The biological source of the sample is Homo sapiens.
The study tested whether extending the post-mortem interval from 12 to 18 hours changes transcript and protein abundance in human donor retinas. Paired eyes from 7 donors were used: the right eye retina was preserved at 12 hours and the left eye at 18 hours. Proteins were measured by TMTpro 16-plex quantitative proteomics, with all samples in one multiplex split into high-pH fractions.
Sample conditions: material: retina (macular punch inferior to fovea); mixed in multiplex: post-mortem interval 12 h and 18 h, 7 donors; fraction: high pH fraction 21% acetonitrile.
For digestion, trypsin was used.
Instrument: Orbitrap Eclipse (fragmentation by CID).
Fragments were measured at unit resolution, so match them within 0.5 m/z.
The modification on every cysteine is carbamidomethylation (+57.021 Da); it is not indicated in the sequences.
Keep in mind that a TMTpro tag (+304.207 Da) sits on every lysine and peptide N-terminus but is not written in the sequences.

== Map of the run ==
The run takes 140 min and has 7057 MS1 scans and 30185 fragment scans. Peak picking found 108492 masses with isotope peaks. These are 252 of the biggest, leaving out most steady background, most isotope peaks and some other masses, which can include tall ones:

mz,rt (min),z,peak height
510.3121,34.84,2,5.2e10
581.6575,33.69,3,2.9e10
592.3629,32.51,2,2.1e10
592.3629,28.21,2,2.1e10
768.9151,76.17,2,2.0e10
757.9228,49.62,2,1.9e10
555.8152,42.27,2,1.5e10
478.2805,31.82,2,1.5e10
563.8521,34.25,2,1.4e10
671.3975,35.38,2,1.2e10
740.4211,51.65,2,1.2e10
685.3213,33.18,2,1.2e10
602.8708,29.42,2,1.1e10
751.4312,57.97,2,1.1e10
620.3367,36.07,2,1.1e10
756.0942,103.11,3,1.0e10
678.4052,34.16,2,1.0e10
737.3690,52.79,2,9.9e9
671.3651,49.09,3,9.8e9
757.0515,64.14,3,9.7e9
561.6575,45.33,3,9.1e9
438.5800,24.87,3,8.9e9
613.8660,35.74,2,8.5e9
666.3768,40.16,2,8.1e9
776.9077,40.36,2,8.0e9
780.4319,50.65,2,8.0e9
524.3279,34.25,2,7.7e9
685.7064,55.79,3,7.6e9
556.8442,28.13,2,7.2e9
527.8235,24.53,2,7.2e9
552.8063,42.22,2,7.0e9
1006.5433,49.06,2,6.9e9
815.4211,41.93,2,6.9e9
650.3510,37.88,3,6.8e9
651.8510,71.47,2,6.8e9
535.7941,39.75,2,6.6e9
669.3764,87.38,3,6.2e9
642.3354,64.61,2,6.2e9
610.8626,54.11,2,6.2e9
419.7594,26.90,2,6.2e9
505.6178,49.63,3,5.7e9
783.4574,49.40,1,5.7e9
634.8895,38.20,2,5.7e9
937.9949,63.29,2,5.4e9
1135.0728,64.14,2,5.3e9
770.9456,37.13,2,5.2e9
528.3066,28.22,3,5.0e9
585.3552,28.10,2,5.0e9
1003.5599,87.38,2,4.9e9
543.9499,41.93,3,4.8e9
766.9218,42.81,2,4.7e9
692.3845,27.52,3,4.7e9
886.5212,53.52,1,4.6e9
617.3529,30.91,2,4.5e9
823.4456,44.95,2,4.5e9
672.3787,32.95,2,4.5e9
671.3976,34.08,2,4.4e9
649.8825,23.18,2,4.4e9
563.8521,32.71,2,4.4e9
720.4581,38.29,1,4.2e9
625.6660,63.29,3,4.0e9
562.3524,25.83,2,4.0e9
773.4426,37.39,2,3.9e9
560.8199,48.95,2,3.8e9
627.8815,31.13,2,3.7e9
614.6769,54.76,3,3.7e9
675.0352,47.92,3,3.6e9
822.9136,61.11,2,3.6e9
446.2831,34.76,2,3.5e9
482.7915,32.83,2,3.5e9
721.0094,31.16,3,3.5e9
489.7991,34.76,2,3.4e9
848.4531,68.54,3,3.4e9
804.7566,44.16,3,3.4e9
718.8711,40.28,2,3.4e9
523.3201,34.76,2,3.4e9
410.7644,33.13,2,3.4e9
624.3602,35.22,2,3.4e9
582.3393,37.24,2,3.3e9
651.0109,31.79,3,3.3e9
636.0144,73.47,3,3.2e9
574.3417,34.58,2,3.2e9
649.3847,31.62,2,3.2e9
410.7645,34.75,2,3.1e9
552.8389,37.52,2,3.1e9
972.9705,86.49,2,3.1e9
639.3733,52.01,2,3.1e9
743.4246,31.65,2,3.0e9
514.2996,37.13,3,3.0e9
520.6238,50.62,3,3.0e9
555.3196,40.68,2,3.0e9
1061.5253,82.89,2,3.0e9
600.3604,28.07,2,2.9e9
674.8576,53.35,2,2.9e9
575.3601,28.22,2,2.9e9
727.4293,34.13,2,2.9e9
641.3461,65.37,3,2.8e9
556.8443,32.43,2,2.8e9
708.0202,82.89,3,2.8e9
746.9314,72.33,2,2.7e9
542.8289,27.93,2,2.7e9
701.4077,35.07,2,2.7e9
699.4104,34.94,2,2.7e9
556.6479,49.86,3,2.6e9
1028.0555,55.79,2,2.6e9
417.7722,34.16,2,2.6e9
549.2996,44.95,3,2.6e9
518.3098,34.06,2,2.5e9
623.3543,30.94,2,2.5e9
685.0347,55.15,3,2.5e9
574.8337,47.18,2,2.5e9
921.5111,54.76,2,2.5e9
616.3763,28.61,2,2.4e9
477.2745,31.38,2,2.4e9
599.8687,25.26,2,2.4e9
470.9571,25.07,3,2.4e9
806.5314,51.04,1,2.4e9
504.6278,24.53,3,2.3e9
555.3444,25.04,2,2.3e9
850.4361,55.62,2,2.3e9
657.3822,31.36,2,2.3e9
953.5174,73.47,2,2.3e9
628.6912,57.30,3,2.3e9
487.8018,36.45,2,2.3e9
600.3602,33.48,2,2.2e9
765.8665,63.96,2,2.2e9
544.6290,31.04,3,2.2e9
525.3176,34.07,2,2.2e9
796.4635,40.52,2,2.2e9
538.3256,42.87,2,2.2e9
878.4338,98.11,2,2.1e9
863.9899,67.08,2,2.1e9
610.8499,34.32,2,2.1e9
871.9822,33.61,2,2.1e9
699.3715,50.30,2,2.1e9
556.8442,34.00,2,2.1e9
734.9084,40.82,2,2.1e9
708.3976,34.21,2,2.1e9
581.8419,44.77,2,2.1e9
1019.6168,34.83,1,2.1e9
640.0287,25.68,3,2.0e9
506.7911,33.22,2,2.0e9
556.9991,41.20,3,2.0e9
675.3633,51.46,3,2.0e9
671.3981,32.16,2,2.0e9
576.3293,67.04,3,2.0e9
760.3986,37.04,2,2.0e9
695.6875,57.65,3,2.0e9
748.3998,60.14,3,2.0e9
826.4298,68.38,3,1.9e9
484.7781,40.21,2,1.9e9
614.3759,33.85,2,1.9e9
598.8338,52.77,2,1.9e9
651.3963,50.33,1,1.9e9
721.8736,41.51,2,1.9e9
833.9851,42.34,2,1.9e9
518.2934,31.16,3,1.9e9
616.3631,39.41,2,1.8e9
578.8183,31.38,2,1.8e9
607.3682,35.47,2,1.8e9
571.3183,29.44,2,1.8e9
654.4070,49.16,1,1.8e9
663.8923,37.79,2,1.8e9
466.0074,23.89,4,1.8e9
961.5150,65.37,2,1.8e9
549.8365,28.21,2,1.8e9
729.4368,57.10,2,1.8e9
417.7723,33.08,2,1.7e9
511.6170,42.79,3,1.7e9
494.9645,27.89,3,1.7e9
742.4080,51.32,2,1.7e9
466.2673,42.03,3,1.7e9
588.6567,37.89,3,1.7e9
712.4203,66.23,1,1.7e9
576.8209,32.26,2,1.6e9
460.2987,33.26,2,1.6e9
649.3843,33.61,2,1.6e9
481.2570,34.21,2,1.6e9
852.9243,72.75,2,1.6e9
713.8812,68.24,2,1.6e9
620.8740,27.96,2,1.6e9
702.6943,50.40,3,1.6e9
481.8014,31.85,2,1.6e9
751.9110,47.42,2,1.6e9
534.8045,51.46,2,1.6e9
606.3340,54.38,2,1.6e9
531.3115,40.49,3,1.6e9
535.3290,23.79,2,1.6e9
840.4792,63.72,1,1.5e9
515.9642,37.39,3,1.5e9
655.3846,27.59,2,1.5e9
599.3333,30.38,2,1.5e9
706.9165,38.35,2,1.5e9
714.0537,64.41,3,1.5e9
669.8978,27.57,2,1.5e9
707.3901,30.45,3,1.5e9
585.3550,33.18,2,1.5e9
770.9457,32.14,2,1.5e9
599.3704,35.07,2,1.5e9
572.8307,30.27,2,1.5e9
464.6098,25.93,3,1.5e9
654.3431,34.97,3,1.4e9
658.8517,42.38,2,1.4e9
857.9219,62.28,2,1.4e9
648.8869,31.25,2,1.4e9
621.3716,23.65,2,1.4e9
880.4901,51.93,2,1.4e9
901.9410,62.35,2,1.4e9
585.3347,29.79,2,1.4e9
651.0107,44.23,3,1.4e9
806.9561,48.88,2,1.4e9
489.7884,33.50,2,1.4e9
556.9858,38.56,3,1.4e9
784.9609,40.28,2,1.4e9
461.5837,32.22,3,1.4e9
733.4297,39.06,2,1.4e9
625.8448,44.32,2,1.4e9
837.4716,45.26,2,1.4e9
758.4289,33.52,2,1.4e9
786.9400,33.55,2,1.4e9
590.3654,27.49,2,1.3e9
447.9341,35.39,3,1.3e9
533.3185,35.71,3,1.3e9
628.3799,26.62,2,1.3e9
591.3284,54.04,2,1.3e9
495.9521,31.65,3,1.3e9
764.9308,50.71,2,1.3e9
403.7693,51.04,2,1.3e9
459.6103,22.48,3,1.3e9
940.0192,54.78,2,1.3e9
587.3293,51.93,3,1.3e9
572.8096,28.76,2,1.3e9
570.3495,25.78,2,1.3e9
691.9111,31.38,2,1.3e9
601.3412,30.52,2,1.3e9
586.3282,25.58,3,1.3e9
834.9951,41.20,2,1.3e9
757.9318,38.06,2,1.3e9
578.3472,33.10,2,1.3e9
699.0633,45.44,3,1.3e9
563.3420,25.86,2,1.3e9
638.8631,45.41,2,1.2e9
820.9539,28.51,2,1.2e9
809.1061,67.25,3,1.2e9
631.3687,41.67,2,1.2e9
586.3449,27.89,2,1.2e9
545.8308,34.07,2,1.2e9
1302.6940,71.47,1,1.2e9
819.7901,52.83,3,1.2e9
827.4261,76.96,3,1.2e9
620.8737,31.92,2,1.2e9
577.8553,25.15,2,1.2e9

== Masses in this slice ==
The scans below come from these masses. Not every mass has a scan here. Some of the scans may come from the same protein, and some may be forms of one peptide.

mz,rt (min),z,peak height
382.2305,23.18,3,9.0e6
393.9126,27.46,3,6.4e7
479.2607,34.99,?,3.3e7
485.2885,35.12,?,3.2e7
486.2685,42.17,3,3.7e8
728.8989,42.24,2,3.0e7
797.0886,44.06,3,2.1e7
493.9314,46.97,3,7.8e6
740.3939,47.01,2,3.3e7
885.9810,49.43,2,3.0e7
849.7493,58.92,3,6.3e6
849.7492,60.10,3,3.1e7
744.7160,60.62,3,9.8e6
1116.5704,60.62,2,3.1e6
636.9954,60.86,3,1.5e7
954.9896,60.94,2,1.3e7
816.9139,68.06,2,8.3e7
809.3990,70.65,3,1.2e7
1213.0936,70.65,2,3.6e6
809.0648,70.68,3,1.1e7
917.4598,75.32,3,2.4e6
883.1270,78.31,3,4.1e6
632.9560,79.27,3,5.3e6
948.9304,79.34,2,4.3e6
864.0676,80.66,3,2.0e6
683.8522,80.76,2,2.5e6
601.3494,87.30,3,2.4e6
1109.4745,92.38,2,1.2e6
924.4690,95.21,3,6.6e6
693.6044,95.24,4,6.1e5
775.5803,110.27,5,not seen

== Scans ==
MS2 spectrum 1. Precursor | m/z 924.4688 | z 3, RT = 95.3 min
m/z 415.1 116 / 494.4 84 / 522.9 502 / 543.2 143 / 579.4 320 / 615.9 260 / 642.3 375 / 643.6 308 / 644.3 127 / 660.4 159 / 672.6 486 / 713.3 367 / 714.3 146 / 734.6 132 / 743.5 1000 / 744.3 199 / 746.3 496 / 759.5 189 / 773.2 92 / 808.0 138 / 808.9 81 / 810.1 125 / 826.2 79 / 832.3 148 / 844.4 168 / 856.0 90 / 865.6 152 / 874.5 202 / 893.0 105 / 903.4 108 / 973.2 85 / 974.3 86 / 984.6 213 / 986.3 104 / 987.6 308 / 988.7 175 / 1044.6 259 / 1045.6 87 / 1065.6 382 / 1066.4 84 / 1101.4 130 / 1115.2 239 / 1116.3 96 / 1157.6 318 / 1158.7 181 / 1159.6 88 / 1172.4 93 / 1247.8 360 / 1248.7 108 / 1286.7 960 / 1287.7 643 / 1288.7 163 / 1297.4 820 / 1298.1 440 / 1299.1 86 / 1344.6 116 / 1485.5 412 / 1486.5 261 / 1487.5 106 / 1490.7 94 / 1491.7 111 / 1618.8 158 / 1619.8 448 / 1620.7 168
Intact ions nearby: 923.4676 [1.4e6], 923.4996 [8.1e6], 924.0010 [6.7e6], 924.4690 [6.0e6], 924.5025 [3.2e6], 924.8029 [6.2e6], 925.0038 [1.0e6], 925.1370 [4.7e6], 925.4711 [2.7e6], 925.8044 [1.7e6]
Proposed sequence: EILVDLGLEPSEADCIAVQHVC (0.99)
Protein: Hexokinase HKDC1 (HKDC1, Q2TB90)
Labelled peaks: 415.1 [y3], 522.9 [b7 2+], 543.2 [y4], 579.4 [b8 2+], 642.3 [y5], 660.4 [b3], 713.3 [y6], 714.3 [y6 13C], 743.5 [y13 2+], 759.5 [b4], 808.0 [y14 2+], 874.5 [b5], 893.0 [y16 2+], 986.3 [y8], 987.6 [b6], 988.7 [b6 13C], 1044.6 [b7], 1045.6 [b7 13C], 1065.6 [b17 2+], 1101.4 [y9], 1115.2 [b18 2+], 1157.6 [b8], 1158.7 [b8 13C], 1172.4 [y10], 1247.8 [b20 2+], 1286.7 [b9], 1287.7 [b9 13C], 1297.4 [b21 2+], 1485.5 [y13], 1486.5 [y13 13C]

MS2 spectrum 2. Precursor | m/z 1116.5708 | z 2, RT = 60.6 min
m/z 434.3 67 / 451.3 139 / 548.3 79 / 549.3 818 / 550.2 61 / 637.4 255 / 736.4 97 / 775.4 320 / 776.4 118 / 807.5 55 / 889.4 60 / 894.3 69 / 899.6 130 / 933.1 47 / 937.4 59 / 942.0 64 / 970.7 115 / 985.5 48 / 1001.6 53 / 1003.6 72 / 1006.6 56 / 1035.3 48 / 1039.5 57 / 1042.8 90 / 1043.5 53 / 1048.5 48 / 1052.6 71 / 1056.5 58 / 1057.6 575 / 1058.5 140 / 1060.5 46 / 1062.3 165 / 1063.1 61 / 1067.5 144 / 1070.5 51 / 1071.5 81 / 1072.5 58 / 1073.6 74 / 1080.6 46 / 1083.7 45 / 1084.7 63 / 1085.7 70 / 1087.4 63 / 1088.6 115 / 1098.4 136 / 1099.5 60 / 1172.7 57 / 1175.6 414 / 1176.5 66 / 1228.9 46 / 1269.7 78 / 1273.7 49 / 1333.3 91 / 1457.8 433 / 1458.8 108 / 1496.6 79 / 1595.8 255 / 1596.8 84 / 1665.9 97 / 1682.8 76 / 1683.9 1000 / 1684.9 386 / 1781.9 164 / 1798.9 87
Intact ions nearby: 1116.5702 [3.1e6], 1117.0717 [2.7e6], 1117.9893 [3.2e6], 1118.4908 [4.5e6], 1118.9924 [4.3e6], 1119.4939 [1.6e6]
Proposed sequence: EDPEPSTDGTYVWK (0.99)
Protein: Prenylcysteine oxidase 1 (PCYOX1, Q9UHG3)
Labelled peaks: 434.3 [b1], 451.3 [y1], 549.3 [b2], 550.2 [b2 13C], 637.4 [y2], 736.4 [y3], 775.4 [b4], 776.4 [b4 13C], 899.6 [y4], 1043.5 [b7-NH3], 1057.6 [y6], 1058.5 [y6 13C], 1060.5 [b7], 1172.7 [y7], 1175.6 [b8], 1176.5 [b8 13C], 1273.7 [y8], 1457.8 [y10], 1458.8 [y10 13C], 1496.6 [b11], 1595.8 [b12], 1596.8 [b12 13C], 1665.9 [y12-H2O], 1683.9 [y12], 1684.9 [y12 13C], 1781.9 [b13], 1798.9 [y13]

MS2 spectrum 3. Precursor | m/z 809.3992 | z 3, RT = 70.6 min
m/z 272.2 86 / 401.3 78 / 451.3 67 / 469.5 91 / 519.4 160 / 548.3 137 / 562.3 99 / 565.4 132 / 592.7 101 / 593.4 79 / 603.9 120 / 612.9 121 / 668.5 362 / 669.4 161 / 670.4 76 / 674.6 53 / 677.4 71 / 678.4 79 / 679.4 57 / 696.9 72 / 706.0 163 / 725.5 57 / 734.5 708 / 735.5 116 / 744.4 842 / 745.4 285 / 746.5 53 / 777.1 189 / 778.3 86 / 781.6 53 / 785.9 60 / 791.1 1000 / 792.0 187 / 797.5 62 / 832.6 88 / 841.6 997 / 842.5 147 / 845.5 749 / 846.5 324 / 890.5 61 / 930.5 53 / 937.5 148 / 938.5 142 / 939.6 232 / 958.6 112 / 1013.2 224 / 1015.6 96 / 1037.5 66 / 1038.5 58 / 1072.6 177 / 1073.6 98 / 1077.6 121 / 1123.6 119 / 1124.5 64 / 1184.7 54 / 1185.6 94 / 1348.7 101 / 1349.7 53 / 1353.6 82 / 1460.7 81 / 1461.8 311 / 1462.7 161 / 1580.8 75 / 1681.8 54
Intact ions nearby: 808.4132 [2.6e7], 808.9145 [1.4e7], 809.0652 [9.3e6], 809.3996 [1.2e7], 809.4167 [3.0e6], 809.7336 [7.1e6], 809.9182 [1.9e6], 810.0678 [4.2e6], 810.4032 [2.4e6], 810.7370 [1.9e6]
Proposed sequence: TGQGCEWTEGGITPVFEPR picked at isotope +1 (0.99)
Protein: Sedoheptulokinase (SHPK, Q9UHJ6)
Labelled peaks: 272.2 [y2], 401.3 [y3], 469.5 [b6 2+], 548.3 [y4], 562.3 [b7 2+], 612.9 [b8 2+], 668.5 [b9-H2O 2+], 677.4 [b9 2+], 696.9 [b10-H2O 2+], 706.0 [b10 2+], 725.5 [b11-H2O 2+], 734.5 [b11 2+], 744.4 [y6], 745.4 [y6 13C], 791.1 [b12 2+], 832.6 [b13-H2O 2+], 841.6 [b13 2+], 845.5 [y7], 846.5 [y7 13C], 930.5 [b15-H2O 2+], 937.5 [b6], 939.6 [b15 2+], 958.6 [y8], 1013.2 [b16 2+], 1015.6 [y9], 1072.6 [y10], 1073.6 [y10 13C], 1077.6 [b17 2+], 1123.6 [b7], 1124.5 [b7 13C], 1184.7 [y11-NH3], 1353.6 [b9], 1580.8 [b12], 1681.8 [b13]

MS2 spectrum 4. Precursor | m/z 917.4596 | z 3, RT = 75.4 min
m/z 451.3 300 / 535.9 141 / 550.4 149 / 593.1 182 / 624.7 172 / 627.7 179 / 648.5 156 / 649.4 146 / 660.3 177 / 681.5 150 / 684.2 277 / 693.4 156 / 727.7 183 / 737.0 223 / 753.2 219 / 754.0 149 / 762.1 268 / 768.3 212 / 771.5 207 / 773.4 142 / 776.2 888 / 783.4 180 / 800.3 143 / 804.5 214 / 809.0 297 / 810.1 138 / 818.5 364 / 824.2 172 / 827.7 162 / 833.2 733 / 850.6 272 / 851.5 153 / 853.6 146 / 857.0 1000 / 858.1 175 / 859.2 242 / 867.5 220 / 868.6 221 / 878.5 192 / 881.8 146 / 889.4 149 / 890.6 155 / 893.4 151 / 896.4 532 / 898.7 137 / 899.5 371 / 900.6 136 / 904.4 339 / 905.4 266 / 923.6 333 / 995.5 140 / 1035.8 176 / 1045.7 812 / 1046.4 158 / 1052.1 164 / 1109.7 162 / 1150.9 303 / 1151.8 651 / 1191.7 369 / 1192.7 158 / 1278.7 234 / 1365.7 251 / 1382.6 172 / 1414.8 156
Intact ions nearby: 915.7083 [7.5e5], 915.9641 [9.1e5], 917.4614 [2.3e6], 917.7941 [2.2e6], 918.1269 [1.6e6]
Proposed sequence: LDDGHLN[Deamidated]N[Deamidated]SLSSPVQADVYFPR (0.90)
Protein: Galectin-related protein (LGALSL, Q3ZCW2)
Labelled peaks: 535.9 [b7 2+], 648.5 [b3], 681.5 [y5], 693.4 [b10 2+], 737.0 [b11 2+], 771.5 [b12-H2O 2+], 783.4 [y14 2+], 867.5 [y7], 878.5 [b14 2+], 898.7 [y16 2+], 995.5 [y8], 1035.8 [b17 2+], 1052.1 [y19 2+], 1109.7 [y20 2+], 1191.7 [y10], 1192.7 [y10 13C], 1278.7 [y11], 1365.7 [y12]

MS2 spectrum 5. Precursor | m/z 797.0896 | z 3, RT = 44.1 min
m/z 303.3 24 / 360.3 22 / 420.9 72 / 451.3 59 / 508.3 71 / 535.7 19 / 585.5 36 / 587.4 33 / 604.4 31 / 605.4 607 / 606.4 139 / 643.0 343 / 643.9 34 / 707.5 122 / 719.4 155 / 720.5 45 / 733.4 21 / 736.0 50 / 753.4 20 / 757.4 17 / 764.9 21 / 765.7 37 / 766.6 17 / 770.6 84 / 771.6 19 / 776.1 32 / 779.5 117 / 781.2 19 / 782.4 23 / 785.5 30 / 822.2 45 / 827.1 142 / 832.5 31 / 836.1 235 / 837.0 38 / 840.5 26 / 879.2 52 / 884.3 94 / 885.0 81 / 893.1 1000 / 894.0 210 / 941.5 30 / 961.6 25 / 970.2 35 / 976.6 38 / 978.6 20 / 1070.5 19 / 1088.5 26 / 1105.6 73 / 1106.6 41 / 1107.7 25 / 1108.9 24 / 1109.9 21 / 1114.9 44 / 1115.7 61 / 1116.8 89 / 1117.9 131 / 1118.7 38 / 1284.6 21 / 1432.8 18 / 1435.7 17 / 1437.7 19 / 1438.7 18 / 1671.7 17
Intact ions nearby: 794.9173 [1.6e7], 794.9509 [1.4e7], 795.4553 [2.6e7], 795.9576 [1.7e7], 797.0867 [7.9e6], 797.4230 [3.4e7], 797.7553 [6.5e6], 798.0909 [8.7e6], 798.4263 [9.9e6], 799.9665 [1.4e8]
Proposed sequence: TRYDTEVDEGSLNPGK (0.99)
Protein: Hexokinase HKDC1 (HKDC1, Q2TB90)
Labelled peaks: 303.3 [y3 2+], 360.3 [y4 2+], 420.9 [b4 2+], 451.3 [y1], 508.3 [y2], 585.5 [b7 2+], 587.4 [y3-H2O], 605.4 [y3], 606.4 [y3 13C], 643.0 [b8 2+], 707.5 [b9 2+ or b3-H2O], 719.4 [y4], 720.5 [y4 13C], 736.0 [b10 2+], 770.6 [b11-H2O 2+], 779.5 [b11 2+], 827.1 [b12-H2O 2+], 832.5 [y5], 836.1 [b12 2+], 840.5 [b4], 884.3 [b13-H2O 2+ or b13-NH3 2+], 893.1 [b13 2+], 941.5 [b5], 970.2 [b15 2+], 976.6 [y7], 1105.6 [y8], 1106.6 [y8 13C], 1284.6 [b8]

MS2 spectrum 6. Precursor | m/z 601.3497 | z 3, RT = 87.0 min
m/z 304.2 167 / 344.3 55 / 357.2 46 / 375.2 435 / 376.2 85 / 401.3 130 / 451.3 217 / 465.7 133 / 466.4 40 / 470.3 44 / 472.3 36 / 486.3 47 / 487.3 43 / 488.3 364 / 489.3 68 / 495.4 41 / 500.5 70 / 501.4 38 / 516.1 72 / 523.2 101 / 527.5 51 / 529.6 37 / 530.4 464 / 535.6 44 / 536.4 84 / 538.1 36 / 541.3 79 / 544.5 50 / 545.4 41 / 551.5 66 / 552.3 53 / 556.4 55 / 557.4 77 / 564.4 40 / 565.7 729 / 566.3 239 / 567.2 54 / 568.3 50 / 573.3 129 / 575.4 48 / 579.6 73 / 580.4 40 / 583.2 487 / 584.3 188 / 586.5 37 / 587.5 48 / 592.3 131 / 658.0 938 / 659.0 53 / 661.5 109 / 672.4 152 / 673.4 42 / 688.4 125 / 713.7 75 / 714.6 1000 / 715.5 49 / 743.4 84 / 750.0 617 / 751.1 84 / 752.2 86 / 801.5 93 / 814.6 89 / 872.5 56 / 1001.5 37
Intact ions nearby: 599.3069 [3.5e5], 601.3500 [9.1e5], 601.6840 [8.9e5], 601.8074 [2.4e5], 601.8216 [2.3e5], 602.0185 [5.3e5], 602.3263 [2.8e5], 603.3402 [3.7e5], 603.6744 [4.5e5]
Proposed sequence: QAALLEEAALLAER (0.99)
Protein: Spectrin beta chain, non-erythrocytic 4 (SPTBN4, Q9H254)
Labelled peaks: 304.2 [y2], 357.2 [y3-H2O], 375.2 [y3], 376.2 [y3 13C], 470.3 [y4-H2O], 486.3 [b2-H2O], 488.3 [y4], 489.3 [y4 13C], 530.4 [b7 2+], 565.7 [b8 2+], 575.4 [b3], 592.3 [b9-H2O 2+], 658.0 [b10 2+], 672.4 [y6], 673.4 [y6 13C], 688.4 [b4], 714.6 [b11 2+], 743.4 [y7], 750.0 [b12 2+], 801.5 [b5], 814.6 [b13 2+], 872.5 [y8], 1001.5 [y9]

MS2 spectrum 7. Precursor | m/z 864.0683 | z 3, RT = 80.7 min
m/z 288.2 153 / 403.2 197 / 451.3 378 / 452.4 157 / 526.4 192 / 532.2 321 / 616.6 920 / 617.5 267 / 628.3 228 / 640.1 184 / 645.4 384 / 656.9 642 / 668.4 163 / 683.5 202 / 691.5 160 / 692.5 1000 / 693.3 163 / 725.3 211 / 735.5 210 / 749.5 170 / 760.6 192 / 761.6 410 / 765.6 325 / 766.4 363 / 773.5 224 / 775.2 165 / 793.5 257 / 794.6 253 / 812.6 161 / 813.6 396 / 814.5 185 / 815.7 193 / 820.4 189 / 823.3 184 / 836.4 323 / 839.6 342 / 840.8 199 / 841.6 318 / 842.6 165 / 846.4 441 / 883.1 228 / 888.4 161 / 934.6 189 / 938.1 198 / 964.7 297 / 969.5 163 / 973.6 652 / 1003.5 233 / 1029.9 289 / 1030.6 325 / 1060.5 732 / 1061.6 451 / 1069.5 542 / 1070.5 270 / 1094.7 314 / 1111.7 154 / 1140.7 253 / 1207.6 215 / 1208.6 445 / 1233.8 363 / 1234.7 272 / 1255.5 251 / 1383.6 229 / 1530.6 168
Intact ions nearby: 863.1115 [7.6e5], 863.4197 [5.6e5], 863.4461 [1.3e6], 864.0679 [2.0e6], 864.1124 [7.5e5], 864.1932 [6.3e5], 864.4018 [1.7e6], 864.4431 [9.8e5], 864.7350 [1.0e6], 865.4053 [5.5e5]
Proposed sequence: M[Oxidation]CINTEWGAFGDDGALEDIR (0.99)
Protein: Hexokinase HKDC1 (HKDC1, Q2TB90)
Labelled peaks: 288.2 [y2], 403.2 [y3], 532.2 [y4], 628.3 [y5-NH3 or b7 2+], 640.1 [y12 2+], 645.4 [y5], 656.9 [b8 2+], 668.4 [y13 2+], 692.5 [b9 2+], 725.3 [b3], 761.6 [y14 2+], 773.5 [y7], 839.6 [b4], 888.4 [y8], 938.1 [b14 2+], 973.6 [b15 2+], 1003.5 [y9], 1029.9 [b16 2+], 1060.5 [y10], 1061.6 [y10 13C], 1069.5 [b6], 1070.5 [b6 13C], 1094.7 [b17 2+], 1207.6 [y11], 1208.6 [b19 2+], 1255.5 [b7], 1383.6 [b9], 1530.6 [b10]

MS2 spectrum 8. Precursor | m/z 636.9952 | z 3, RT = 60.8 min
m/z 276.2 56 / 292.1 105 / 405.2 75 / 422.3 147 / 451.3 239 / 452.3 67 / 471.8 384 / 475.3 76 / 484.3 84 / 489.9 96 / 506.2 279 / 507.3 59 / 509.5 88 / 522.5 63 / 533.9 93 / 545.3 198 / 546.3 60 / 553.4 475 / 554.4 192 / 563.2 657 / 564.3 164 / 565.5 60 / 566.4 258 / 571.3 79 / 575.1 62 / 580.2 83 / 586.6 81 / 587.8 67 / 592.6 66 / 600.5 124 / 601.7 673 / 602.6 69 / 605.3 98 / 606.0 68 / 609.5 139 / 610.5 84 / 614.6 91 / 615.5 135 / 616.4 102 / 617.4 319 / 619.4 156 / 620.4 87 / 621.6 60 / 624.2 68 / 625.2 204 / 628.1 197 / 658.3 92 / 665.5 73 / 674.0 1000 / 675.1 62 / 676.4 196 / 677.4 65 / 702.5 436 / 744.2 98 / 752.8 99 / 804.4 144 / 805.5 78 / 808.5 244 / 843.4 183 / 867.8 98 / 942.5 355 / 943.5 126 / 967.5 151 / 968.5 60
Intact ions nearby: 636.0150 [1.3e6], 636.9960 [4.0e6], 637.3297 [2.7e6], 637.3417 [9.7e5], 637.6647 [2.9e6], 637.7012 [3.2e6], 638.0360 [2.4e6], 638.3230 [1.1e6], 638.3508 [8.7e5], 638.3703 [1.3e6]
Proposed sequence: M[Oxidation]YEVVYQIGTETR (0.99)
Protein: Prenylcysteine oxidase 1 (PCYOX1, Q9UHG3)
Labelled peaks: 276.2 [y2], 405.2 [y3], 471.8 [b5 2+], 475.3 [y8-H2O 2+], 484.3 [y8 2+], 506.2 [y4], 507.3 [y4 13C], 533.9 [y9 2+], 545.3 [y5-H2O], 553.4 [b6 2+], 563.2 [y5], 564.3 [y5 13C], 617.4 [b7 2+], 658.3 [y6-H2O], 674.0 [b8 2+], 676.4 [y6], 677.4 [y6 13C], 702.5 [b9 2+], 804.4 [y7], 805.5 [y7 13C], 808.5 [b11-H2O 2+], 843.4 [b4], 942.5 [b5], 943.5 [b5 13C], 967.5 [y8], 968.5 [y8 13C]

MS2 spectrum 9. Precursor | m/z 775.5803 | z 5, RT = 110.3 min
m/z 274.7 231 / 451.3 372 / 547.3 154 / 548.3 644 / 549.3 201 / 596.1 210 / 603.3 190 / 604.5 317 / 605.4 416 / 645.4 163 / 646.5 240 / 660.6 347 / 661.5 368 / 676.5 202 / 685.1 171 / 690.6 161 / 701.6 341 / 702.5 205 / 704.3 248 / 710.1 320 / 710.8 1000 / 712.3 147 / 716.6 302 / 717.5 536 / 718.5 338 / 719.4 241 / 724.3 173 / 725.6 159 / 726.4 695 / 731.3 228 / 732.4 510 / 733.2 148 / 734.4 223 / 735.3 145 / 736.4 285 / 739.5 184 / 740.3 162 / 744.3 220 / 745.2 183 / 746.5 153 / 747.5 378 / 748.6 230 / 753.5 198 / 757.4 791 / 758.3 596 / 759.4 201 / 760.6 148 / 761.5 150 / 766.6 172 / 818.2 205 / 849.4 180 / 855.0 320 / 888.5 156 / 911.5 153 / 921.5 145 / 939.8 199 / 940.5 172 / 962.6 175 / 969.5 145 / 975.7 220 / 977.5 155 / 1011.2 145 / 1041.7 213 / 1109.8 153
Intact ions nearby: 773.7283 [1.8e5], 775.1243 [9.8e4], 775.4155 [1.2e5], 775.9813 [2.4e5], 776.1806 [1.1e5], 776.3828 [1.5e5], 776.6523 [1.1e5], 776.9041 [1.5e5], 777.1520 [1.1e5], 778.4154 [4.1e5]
Proposed sequence: ATDGSLQSEDWALNMEICDIINETEEGPK (0.99)
Protein: Target of Myb1 membrane trafficking protein (TOM1, O60784)
Labelled peaks: 274.7 [y2 2+], 451.3 [y1], 547.3 [y7 2+], 548.3 [y2], 549.3 [y2 13C], 604.5 [y8 2+], 605.4 [y3], 717.5 [y10 2+ or y4-NH3], 734.4 [y4], 736.4 [b5], 849.4 [b6], 855.0 [y12 2+], 911.5 [y13 2+], 962.6 [b15 2+], 977.5 [b7], 1041.7 [y15 2+]

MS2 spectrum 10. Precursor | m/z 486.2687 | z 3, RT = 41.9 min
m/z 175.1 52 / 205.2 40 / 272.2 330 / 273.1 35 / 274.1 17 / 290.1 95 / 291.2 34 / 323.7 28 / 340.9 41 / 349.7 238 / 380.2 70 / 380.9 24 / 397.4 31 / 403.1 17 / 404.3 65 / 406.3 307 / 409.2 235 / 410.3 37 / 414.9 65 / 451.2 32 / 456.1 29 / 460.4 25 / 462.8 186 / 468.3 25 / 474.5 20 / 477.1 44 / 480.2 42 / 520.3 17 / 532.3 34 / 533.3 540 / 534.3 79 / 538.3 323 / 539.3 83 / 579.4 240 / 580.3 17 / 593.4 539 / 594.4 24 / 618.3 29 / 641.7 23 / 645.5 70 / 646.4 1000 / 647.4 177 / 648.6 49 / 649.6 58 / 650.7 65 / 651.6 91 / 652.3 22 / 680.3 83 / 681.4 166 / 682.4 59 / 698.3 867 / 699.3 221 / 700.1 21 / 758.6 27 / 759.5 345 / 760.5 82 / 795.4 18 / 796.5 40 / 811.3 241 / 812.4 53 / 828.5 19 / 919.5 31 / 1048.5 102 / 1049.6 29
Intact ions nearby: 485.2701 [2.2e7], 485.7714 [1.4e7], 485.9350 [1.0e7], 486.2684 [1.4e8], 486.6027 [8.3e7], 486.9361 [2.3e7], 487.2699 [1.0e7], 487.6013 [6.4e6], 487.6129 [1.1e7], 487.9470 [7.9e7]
Proposed sequence: VEILCEHPR (0.99)
Protein: Galectin-related protein (LGALSL, Q3ZCW2)
Labelled peaks: 175.1 [y1], 205.2 [y3 2+], 272.2 [y2], 349.7 [y5 2+], 404.3 [b1], 406.3 [y6 2+], 409.2 [y3], 410.3 [y3 13C], 451.2 [b5-H2O 2+], 460.4 [b5 2+], 462.8 [y7 2+], 533.3 [b2], 534.3 [b2 13C], 538.3 [y4], 539.3 [y4 13C], 593.4 [b7 2+], 618.3 [a3], 646.4 [b3], 647.4 [b3 13C], 680.3 [y5-H2O], 681.4 [y5-NH3], 682.4 [y5-NH3 13C], 698.3 [y5], 699.3 [y5 13C], 759.5 [b4], 760.5 [b4 13C], 811.3 [y6], 812.4 [y6 13C], 919.5 [b5], 1048.5 [b6], 1049.6 [b6 13C]

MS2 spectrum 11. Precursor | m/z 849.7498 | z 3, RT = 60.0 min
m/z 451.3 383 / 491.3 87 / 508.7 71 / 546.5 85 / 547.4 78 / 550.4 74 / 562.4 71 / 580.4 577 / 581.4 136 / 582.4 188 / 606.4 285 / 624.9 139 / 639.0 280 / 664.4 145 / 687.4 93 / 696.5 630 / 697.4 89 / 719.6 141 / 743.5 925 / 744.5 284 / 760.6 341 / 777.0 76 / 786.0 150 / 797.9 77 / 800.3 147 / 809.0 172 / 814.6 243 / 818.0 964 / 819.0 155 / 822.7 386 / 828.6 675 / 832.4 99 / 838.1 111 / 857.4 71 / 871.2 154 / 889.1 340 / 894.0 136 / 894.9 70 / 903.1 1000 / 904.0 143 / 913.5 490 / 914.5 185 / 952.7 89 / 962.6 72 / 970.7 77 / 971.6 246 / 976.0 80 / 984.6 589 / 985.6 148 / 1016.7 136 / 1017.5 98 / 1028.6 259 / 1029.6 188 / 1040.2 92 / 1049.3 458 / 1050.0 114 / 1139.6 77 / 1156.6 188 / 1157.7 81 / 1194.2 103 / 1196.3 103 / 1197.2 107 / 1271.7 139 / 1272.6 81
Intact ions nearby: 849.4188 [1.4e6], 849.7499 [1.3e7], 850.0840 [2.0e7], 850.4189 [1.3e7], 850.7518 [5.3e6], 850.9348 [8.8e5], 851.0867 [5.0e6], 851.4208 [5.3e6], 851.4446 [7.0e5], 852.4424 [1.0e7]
Proposed sequence: WN[Deamidated]GHTDM[Oxidation]IDQDGLYEK (0.98)
Protein: Prenylcysteine oxidase 1 (PCYOX1, Q9UHG3)
Labelled peaks: 451.3 [y1], 491.3 [b1], 508.7 [b6 2+], 562.4 [y2-H2O], 580.4 [y2], 581.4 [y2 13C], 582.4 [b7 2+], 606.4 [b2], 639.0 [b8 2+], 687.4 [b9-H2O 2+], 696.5 [b9 2+], 743.5 [y3], 744.5 [y3 13C], 760.6 [b10 2+], 800.3 [b4], 809.0 [b11-H2O 2+], 818.0 [b11 2+], 894.0 [b13-H2O 2+], 903.1 [b13 2+], 913.5 [y5], 914.5 [y5 13C], 962.6 [y14-H2O 2+], 971.6 [y14 2+], 984.6 [b14 2+], 1028.6 [y6], 1029.6 [y6 13C], 1040.2 [b15-H2O 2+], 1049.3 [b15 2+], 1139.6 [y7-NH3], 1156.6 [y7], 1157.7 [y7 13C], 1271.7 [y8], 1272.6 [y8 13C]

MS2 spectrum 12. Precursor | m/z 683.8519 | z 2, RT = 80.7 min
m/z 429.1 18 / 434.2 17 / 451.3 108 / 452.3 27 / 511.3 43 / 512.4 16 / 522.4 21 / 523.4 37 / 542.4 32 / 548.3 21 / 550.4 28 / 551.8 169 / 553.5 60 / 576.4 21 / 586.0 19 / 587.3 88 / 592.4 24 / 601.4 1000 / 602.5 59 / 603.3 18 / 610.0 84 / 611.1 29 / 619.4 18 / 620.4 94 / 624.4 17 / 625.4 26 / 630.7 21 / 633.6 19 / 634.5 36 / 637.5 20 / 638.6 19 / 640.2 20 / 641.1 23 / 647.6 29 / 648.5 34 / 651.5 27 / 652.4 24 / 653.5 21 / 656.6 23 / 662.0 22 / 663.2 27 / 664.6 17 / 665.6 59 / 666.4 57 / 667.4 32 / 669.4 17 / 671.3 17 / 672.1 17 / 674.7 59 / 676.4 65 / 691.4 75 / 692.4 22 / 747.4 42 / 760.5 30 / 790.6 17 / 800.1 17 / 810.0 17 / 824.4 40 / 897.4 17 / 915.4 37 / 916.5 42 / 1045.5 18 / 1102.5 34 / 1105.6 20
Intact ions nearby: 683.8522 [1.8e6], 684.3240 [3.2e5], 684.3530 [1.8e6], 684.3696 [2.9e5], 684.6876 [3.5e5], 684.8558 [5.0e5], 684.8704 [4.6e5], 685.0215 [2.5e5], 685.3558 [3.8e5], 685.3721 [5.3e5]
Proposed sequence: EWAPGAEGVF (0.99)
Protein: 1,4-alpha-glucan-branching enzyme (GBE1, Q04446)
Labelled peaks: 451.3 [y4], 452.3 [y4 13C], 522.4 [y5], 592.4 [a2], 620.4 [b2], 676.4 [y7], 691.4 [b3], 692.4 [b3 13C], 747.4 [y8], 760.5 [a4], 915.4 [y9-H2O], 916.5 [b6], 1045.5 [b7], 1102.5 [b8]

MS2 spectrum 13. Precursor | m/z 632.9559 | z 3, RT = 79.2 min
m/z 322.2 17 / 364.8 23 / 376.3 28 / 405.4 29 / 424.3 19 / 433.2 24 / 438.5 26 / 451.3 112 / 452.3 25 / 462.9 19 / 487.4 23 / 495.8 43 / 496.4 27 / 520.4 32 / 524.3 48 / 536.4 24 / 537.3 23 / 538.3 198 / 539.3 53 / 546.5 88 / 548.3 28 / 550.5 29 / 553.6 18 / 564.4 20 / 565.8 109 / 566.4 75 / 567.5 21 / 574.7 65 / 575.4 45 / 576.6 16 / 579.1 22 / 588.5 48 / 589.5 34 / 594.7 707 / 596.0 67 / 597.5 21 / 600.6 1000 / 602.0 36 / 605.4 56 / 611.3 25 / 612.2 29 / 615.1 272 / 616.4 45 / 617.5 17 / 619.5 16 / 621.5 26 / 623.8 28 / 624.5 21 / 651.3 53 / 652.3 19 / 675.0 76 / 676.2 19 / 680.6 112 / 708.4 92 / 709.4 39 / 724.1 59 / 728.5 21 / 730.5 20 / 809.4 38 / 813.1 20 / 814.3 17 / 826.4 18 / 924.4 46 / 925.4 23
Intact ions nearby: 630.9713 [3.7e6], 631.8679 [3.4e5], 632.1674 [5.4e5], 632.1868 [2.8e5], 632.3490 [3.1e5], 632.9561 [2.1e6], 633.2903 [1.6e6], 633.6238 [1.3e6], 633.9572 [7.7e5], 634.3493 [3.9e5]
Proposed sequence: APS[Phospho]WFDTGLSEM[Oxidation]R (0.95)
Protein: Alpha-crystallin B chain (CRYAB, P02511)
Labelled peaks: 322.2 [y2], 376.3 [b1], 433.2 [y3-H2O], 451.3 [y3], 452.3 [y3 13C], 495.8 [b6-H3PO4 2+], 538.3 [y4], 539.3 [y4 13C], 546.5 [b7-H3PO4 2+], 600.6 [precursor-H3PO4 3+], 615.1 [b8-H2O 2+], 651.3 [y5], 652.3 [y5 13C], 680.6 [b9 2+], 708.4 [y6], 709.4 [y6 13C], 728.5 [b4-H3PO4], 809.4 [y7], 826.4 [b4], 924.4 [y8], 925.4 [y8 13C]

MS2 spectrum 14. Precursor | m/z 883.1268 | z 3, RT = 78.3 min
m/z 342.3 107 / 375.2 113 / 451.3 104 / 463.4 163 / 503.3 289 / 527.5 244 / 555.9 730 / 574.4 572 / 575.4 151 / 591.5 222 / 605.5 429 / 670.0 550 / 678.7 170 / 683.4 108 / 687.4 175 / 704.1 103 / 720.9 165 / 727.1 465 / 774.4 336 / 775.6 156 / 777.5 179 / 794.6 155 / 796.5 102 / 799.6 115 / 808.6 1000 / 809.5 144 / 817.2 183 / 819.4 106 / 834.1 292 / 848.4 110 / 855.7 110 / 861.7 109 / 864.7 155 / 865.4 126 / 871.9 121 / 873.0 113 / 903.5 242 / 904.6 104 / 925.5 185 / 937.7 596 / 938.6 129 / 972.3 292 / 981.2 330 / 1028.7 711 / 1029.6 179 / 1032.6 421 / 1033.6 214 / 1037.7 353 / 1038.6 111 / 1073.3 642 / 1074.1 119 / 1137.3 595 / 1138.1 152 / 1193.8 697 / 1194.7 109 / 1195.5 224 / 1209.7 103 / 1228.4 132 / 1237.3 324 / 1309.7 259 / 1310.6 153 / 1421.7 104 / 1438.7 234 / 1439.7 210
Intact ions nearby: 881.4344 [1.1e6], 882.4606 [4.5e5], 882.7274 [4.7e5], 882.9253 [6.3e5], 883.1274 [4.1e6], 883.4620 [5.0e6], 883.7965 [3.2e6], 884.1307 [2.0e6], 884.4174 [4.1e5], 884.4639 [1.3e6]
Proposed sequence: HLQLEQGVENYEESIAQLSR (0.99)
Protein: Spectrin beta chain, non-erythrocytic 4 (SPTBN4, Q9H254)
Labelled peaks: 342.3 [b3 2+], 375.2 [y3], 463.4 [b5 2+], 503.3 [y4], 527.5 [b6 2+], 555.9 [b7 2+], 574.4 [y5], 575.4 [y5 13C], 605.5 [b8 2+], 670.0 [b9 2+], 683.4 [b3], 687.4 [y6], 727.1 [b10 2+], 774.4 [y7], 775.6 [y7 13C], 796.5 [b4], 799.6 [b11-H2O 2+], 808.6 [b11 2+], 903.5 [y8], 904.6 [y8 13C], 925.5 [b5], 937.7 [b13 2+], 981.2 [b14 2+], 1028.7 [b15-H2O 2+], 1032.6 [y9], 1033.6 [y9 13C], 1037.7 [b15 2+], 1073.3 [b16 2+], 1137.3 [b17 2+], 1193.8 [b18 2+], 1195.5 [y10], 1209.7 [b8], 1237.3 [b19 2+], 1309.7 [y11], 1310.6 [y11 13C], 1421.7 [y12-NH3], 1438.7 [y12], 1439.7 [y12 13C]

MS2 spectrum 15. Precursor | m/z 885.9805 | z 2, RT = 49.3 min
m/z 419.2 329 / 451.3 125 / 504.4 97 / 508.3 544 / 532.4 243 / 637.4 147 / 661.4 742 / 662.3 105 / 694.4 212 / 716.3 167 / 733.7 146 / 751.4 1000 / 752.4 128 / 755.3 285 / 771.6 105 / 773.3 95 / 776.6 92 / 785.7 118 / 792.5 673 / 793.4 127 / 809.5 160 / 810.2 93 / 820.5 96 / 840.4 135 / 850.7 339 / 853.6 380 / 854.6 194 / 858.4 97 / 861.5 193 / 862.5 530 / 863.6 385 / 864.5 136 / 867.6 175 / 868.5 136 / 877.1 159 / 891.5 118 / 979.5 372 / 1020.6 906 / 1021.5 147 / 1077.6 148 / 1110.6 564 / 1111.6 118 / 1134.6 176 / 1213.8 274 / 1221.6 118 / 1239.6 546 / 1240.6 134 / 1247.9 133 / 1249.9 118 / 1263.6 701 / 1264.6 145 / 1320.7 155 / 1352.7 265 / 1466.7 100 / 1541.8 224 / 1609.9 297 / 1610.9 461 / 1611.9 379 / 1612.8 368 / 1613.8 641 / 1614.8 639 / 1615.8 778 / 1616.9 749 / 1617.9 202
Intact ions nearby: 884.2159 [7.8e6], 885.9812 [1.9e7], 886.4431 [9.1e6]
Proposed sequence: NIEMVEGGEGK (0.99)
Protein: Hexokinase HKDC1 (HKDC1, Q2TB90)
Labelled peaks: 419.2 [b1], 451.3 [y1], 504.4 [a2], 508.3 [y2], 532.4 [b2], 637.4 [y3], 661.4 [b3], 662.3 [b3 13C], 694.4 [y4], 751.4 [y5], 752.4 [y5 13C], 792.5 [b4], 793.4 [b4 13C], 877.1 [precursor-H2O 2+], 891.5 [b5], 979.5 [y7], 1020.6 [b6], 1021.5 [b6 13C], 1077.6 [b7], 1110.6 [y8], 1111.6 [y8 13C], 1134.6 [b8], 1221.6 [y9-H2O], 1239.6 [y9], 1240.6 [y9 13C], 1263.6 [b9], 1264.6 [b9 13C], 1320.7 [b10], 1352.7 [y10]

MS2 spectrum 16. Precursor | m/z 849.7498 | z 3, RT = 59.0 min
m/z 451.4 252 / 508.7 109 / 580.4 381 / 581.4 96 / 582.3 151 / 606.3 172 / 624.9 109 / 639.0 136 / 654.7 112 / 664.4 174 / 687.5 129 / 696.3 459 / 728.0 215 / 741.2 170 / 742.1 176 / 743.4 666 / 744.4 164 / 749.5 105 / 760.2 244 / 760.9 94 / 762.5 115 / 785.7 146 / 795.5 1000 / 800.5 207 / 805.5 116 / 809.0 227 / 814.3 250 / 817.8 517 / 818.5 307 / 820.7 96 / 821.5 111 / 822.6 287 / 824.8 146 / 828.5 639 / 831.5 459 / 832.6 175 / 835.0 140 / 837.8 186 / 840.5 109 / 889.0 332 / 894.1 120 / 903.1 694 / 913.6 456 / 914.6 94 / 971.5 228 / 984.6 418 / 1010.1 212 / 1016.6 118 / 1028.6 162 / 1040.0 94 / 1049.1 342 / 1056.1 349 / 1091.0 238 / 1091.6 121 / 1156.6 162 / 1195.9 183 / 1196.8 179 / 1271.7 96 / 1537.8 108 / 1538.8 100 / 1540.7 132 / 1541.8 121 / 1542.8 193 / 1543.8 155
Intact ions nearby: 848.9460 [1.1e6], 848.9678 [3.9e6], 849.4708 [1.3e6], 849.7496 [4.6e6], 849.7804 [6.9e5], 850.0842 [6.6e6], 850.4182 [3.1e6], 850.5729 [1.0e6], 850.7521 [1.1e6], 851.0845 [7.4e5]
The same precursor as scan 11. Shared peaks include scan 11's y1, y2, y3, y5, y6, y7, y8 and y14 2+.
Proposed sequence: WN[Deamidated]GHTDM[Oxidation]IDQDGLYEK (0.95)
Protein: Prenylcysteine oxidase 1 (PCYOX1, Q9UHG3)
Labelled peaks: 451.4 [y1], 580.4 [y2], 581.4 [y2 13C], 582.3 [b7 2+], 606.3 [b2], 639.0 [b8 2+], 687.5 [b9-H2O 2+], 696.3 [b9 2+], 743.4 [y3], 744.4 [y3 13C], 760.2 [b10 2+], 800.5 [b4], 809.0 [b11-H2O 2+], 817.8 [b11 2+], 894.1 [b13-H2O 2+], 903.1 [b13 2+], 913.6 [y5], 914.6 [y5 13C], 971.5 [y14 2+], 984.6 [b14 2+], 1016.6 [b6], 1028.6 [y6], 1040.0 [b15-H2O 2+], 1049.1 [b15 2+], 1156.6 [y7], 1271.7 [y8]

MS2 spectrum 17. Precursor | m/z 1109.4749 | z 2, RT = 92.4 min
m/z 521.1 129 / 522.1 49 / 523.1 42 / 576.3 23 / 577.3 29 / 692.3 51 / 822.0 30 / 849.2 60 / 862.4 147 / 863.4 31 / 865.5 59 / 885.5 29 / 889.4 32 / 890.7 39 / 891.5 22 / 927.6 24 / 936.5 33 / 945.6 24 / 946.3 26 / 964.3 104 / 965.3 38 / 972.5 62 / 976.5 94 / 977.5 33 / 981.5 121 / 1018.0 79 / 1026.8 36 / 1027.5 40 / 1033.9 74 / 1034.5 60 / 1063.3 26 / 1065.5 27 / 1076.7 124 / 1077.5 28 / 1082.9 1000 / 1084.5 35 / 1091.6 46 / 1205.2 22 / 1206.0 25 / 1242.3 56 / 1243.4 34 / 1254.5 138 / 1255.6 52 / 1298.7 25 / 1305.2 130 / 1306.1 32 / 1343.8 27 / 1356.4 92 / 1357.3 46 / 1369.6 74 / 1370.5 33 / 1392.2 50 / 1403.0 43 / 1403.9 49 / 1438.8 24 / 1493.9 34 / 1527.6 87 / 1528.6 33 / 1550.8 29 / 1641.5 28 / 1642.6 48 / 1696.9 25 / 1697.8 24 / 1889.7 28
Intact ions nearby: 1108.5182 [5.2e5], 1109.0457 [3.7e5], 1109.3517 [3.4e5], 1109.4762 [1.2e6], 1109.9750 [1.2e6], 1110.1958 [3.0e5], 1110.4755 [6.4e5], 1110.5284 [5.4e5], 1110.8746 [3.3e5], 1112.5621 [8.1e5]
Proposed sequence: NSADGLNMFDGTDSCYF (0.99)
Protein: 1,4-alpha-glucan-branching enzyme (GBE1, Q04446)
Labelled peaks: 576.3 [y4], 577.3 [b3], 692.3 [b4], 849.2 [y7], 862.4 [b6], 863.4 [b6 13C], 946.3 [y8-H2O], 964.3 [y8], 965.3 [y8 13C], 976.5 [b7], 977.5 [b7 13C], 1242.3 [y10], 1243.4 [y10 13C], 1254.5 [b9], 1255.6 [b9 13C], 1356.4 [y11], 1357.3 [y11 13C], 1369.6 [b10], 1370.5 [b10 13C], 1527.6 [b12], 1528.6 [b12 13C], 1641.5 [y14], 1642.6 [b13], 1889.7 [b15]

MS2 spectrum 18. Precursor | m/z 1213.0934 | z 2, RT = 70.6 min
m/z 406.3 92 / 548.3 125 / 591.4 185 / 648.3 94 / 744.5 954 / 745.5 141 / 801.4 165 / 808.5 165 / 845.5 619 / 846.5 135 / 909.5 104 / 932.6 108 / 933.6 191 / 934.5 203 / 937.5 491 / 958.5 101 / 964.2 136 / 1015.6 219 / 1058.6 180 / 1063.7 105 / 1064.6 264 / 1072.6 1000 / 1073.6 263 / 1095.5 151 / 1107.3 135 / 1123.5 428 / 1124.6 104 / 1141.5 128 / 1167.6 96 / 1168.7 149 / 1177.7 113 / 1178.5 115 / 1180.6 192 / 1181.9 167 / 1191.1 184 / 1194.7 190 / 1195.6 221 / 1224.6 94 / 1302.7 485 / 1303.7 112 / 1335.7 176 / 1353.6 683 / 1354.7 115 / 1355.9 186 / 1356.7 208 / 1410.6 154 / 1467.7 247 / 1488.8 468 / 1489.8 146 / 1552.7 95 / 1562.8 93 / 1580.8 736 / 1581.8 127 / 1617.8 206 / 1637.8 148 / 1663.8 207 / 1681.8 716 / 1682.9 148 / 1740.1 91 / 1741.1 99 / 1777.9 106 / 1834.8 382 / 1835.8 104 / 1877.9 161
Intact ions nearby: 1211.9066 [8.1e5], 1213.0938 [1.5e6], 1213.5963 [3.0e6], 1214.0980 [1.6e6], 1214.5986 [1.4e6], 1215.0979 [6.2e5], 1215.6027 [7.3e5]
Proposed sequence: TGQGCEWTEGGITPVFEPR (0.99)
Protein: Sedoheptulokinase (SHPK, Q9UHJ6)
Labelled peaks: 406.3 [b1], 548.3 [y4], 591.4 [b3], 648.3 [b4], 744.5 [y6], 745.5 [y6 13C], 808.5 [b5], 845.5 [y7], 846.5 [y7 13C], 937.5 [b6], 958.5 [y8], 1015.6 [y9], 1072.6 [y10], 1073.6 [y10 13C], 1095.5 [a7], 1123.5 [b7], 1124.6 [b7 13C], 1224.6 [b8], 1302.7 [y12], 1303.7 [y12 13C], 1335.7 [b9-H2O], 1353.6 [b9], 1354.7 [b9 13C], 1410.6 [b10], 1467.7 [b11], 1488.8 [y13], 1489.8 [y13 13C], 1562.8 [b12-H2O], 1580.8 [b12], 1581.8 [b12 13C], 1617.8 [y14], 1663.8 [b13-H2O], 1681.8 [b13], 1682.9 [b13 13C], 1777.9 [y15], 1834.8 [y16], 1835.8 [y16 13C], 1877.9 [b15]

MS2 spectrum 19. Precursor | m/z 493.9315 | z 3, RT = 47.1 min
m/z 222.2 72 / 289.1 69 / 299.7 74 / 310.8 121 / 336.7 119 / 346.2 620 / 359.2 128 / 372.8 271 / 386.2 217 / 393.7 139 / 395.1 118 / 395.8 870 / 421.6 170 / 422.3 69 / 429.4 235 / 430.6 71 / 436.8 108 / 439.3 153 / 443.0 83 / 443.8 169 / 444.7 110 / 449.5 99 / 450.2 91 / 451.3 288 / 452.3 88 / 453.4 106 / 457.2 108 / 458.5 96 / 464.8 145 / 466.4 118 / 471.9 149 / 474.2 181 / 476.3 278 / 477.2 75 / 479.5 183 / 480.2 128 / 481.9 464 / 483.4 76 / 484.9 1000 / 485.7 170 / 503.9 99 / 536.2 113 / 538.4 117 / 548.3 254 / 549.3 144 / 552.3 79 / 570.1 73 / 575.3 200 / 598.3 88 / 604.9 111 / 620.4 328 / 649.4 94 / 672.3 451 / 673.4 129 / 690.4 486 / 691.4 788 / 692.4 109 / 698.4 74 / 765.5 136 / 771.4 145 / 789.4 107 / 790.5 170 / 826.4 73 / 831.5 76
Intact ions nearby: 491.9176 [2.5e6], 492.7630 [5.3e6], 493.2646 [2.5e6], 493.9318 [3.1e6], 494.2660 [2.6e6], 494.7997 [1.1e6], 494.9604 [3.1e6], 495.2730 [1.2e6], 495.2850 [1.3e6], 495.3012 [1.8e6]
Proposed sequence: MIAAVDTDSPR (0.99)
Protein: Apoptosis regulator BAX (BAX, Q07812)
Labelled peaks: 359.2 [y3], 395.8 [b5 2+], 453.4 [b6 2+], 457.2 [y4-NH3 or y9-H2O 2+], 466.4 [y9 2+], 474.2 [y4], 503.9 [b7 2+], 552.3 [b8-H2O 2+], 575.3 [y5], 604.9 [b9 2+], 620.4 [b3], 690.4 [y6], 691.4 [b4], 692.4 [b4 13C], 789.4 [y7], 790.5 [b5]

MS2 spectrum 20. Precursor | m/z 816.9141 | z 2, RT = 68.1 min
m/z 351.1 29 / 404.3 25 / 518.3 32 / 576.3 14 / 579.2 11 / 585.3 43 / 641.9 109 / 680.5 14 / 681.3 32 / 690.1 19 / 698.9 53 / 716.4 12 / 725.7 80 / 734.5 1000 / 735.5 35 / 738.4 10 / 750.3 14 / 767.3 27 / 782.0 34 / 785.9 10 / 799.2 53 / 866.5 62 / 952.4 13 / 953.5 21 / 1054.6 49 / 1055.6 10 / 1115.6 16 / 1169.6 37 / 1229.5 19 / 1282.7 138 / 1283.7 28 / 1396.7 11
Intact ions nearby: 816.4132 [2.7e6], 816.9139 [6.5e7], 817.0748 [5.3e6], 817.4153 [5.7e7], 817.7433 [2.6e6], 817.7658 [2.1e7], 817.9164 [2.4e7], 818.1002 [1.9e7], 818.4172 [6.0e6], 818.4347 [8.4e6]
Proposed sequence: VNYGQSTDINAF (0.99)
Protein: Prenylcysteine oxidase 1 (PCYOX1, Q9UHG3)
Labelled peaks: 351.1 [y3], 404.3 [b1], 518.3 [b2], 579.2 [y5], 681.3 [b3], 738.4 [b4], 767.3 [y7], 866.5 [b5], 953.5 [b6], 1054.6 [b7], 1055.6 [b7 13C], 1169.6 [b8], 1282.7 [b9], 1283.7 [b9 13C], 1396.7 [b10]

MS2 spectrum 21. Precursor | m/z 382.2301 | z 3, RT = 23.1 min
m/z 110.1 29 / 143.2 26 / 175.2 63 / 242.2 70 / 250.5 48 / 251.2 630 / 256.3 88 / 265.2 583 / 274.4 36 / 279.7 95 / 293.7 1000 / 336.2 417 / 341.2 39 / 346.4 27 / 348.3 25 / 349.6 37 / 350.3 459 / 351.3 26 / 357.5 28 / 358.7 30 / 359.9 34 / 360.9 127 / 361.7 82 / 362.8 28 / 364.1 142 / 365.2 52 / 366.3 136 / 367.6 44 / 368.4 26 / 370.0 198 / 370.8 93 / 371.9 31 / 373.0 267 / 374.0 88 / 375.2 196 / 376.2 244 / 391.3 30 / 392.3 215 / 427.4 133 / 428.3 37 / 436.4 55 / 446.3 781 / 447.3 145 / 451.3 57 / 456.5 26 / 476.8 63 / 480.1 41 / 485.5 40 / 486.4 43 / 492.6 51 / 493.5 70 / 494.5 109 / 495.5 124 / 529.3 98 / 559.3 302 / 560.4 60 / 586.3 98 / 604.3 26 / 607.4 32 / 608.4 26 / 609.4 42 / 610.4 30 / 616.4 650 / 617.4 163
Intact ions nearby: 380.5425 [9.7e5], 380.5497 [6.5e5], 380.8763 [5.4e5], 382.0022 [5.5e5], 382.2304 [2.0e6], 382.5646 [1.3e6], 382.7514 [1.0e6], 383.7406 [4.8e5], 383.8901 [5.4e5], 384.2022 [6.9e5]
Proposed sequence: SHGLATVR (0.99)
Protein: Hexokinase HKDC1 (HKDC1, Q2TB90)
Labelled peaks: 110.1 [H immonium], 175.2 [y1], 256.3 [y2-H2O or b2-H2O 2+], 265.2 [b2 2+], 293.7 [b3 2+], 350.3 [b4 2+], 375.2 [y3], 376.2 [precursor-H2O 3+], 392.3 [b1], 427.4 [b6-H2O 2+], 446.3 [y4], 447.3 [y4 13C], 529.3 [b2], 559.3 [y5], 560.4 [y5 13C], 586.3 [b3], 616.4 [y6], 617.4 [y6 13C]

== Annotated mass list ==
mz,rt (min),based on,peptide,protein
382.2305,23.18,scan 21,SHGLATVR,HKDC1
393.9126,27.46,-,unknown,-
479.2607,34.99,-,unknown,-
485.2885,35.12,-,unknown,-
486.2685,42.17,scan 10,VEILCEHPR,LGALSL
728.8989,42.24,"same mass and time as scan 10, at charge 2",VEILCEHPR,LGALSL
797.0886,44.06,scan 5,TRYDTEVDEGSLNPGK,HKDC1
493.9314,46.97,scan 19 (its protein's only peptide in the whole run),MIAAVDTDSPR,BAX (rests on one peptide)
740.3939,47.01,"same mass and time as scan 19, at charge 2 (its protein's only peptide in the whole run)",MIAAVDTDSPR,BAX (rests on one peptide)
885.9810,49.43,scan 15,NIEMVEGGEGK,HKDC1
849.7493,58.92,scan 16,WN[Deamidated]GHTDM[Oxidation]IDQDGLYEK,PCYOX1
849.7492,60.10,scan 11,WN[Deamidated]GHTDM[Oxidation]IDQDGLYEK,PCYOX1
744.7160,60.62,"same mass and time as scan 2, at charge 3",EDPEPSTDGTYVWK,PCYOX1
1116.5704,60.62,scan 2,EDPEPSTDGTYVWK,PCYOX1
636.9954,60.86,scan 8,M[Oxidation]YEVVYQIGTETR,PCYOX1
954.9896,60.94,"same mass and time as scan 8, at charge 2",M[Oxidation]YEVVYQIGTETR,PCYOX1
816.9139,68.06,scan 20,VNYGQSTDINAF,PCYOX1
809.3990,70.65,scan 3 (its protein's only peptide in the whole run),TGQGCEWTEGGITPVFEPR picked at isotope +1,SHPK (rests on one peptide)
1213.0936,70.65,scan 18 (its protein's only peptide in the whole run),TGQGCEWTEGGITPVFEPR,SHPK (rests on one peptide)
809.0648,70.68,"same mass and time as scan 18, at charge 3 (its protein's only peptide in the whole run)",TGQGCEWTEGGITPVFEPR,SHPK (rests on one peptide)
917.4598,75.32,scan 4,LDDGHLN[Deamidated]N[Deamidated]SLSSPVQADVYFPR,LGALSL
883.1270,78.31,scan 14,HLQLEQGVENYEESIAQLSR,SPTBN4
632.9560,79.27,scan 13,APS[Phospho]WFDTGLSEM[Oxidation]R,CRYAB
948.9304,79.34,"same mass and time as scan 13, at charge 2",APS[Phospho]WFDTGLSEM[Oxidation]R,CRYAB
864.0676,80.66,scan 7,M[Oxidation]CINTEWGAFGDDGALEDIR,HKDC1
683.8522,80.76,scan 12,EWAPGAEGVF,GBE1
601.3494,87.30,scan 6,QAALLEEAALLAER,SPTBN4
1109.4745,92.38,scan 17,NSADGLNMFDGTDSCYF,GBE1
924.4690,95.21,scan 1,EILVDLGLEPSEADCIAVQHVC,HKDC1
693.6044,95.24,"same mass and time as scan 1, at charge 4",EILVDLGLEPSEADCIAVQHVC,HKDC1
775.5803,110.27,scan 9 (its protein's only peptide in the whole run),ATDGSLQSEDWALNMEICDIINETEEGPK,TOM1 (rests on one peptide)

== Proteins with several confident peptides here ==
- Scans 1, 5, 7, 15 and 21: 5 peptides of Hexokinase HKDC1 (HKDC1, Q2TB90). These scans cover residues 255-274, 354-375, 503-510, 691-701 and 722-737 of its 917 residues.
- Scans 2, 8, 11, 16 and 20: 4 peptides of Prenylcysteine oxidase 1 (PCYOX1, Q9UHG3). These scans cover residues 223-234, 292-304, 393-406 and 485-500 of its 505 residues.
- Scans 4 and 10: 2 peptides of Galectin-related protein (LGALSL, Q3ZCW2). These scans cover residues 14-35 and 126-134 of its 172 residues.
- Scans 6 and 14: 2 peptides of Spectrin beta chain, non-erythrocytic 4 (SPTBN4, Q9H254). These scans cover residues 1038-1051 and 1663-1682 of its 2564 residues.
- Scans 12 and 17: 2 peptides of 1,4-alpha-glucan-branching enzyme (GBE1, Q04446). These scans cover residues 90-99 and 295-311 of its 702 residues.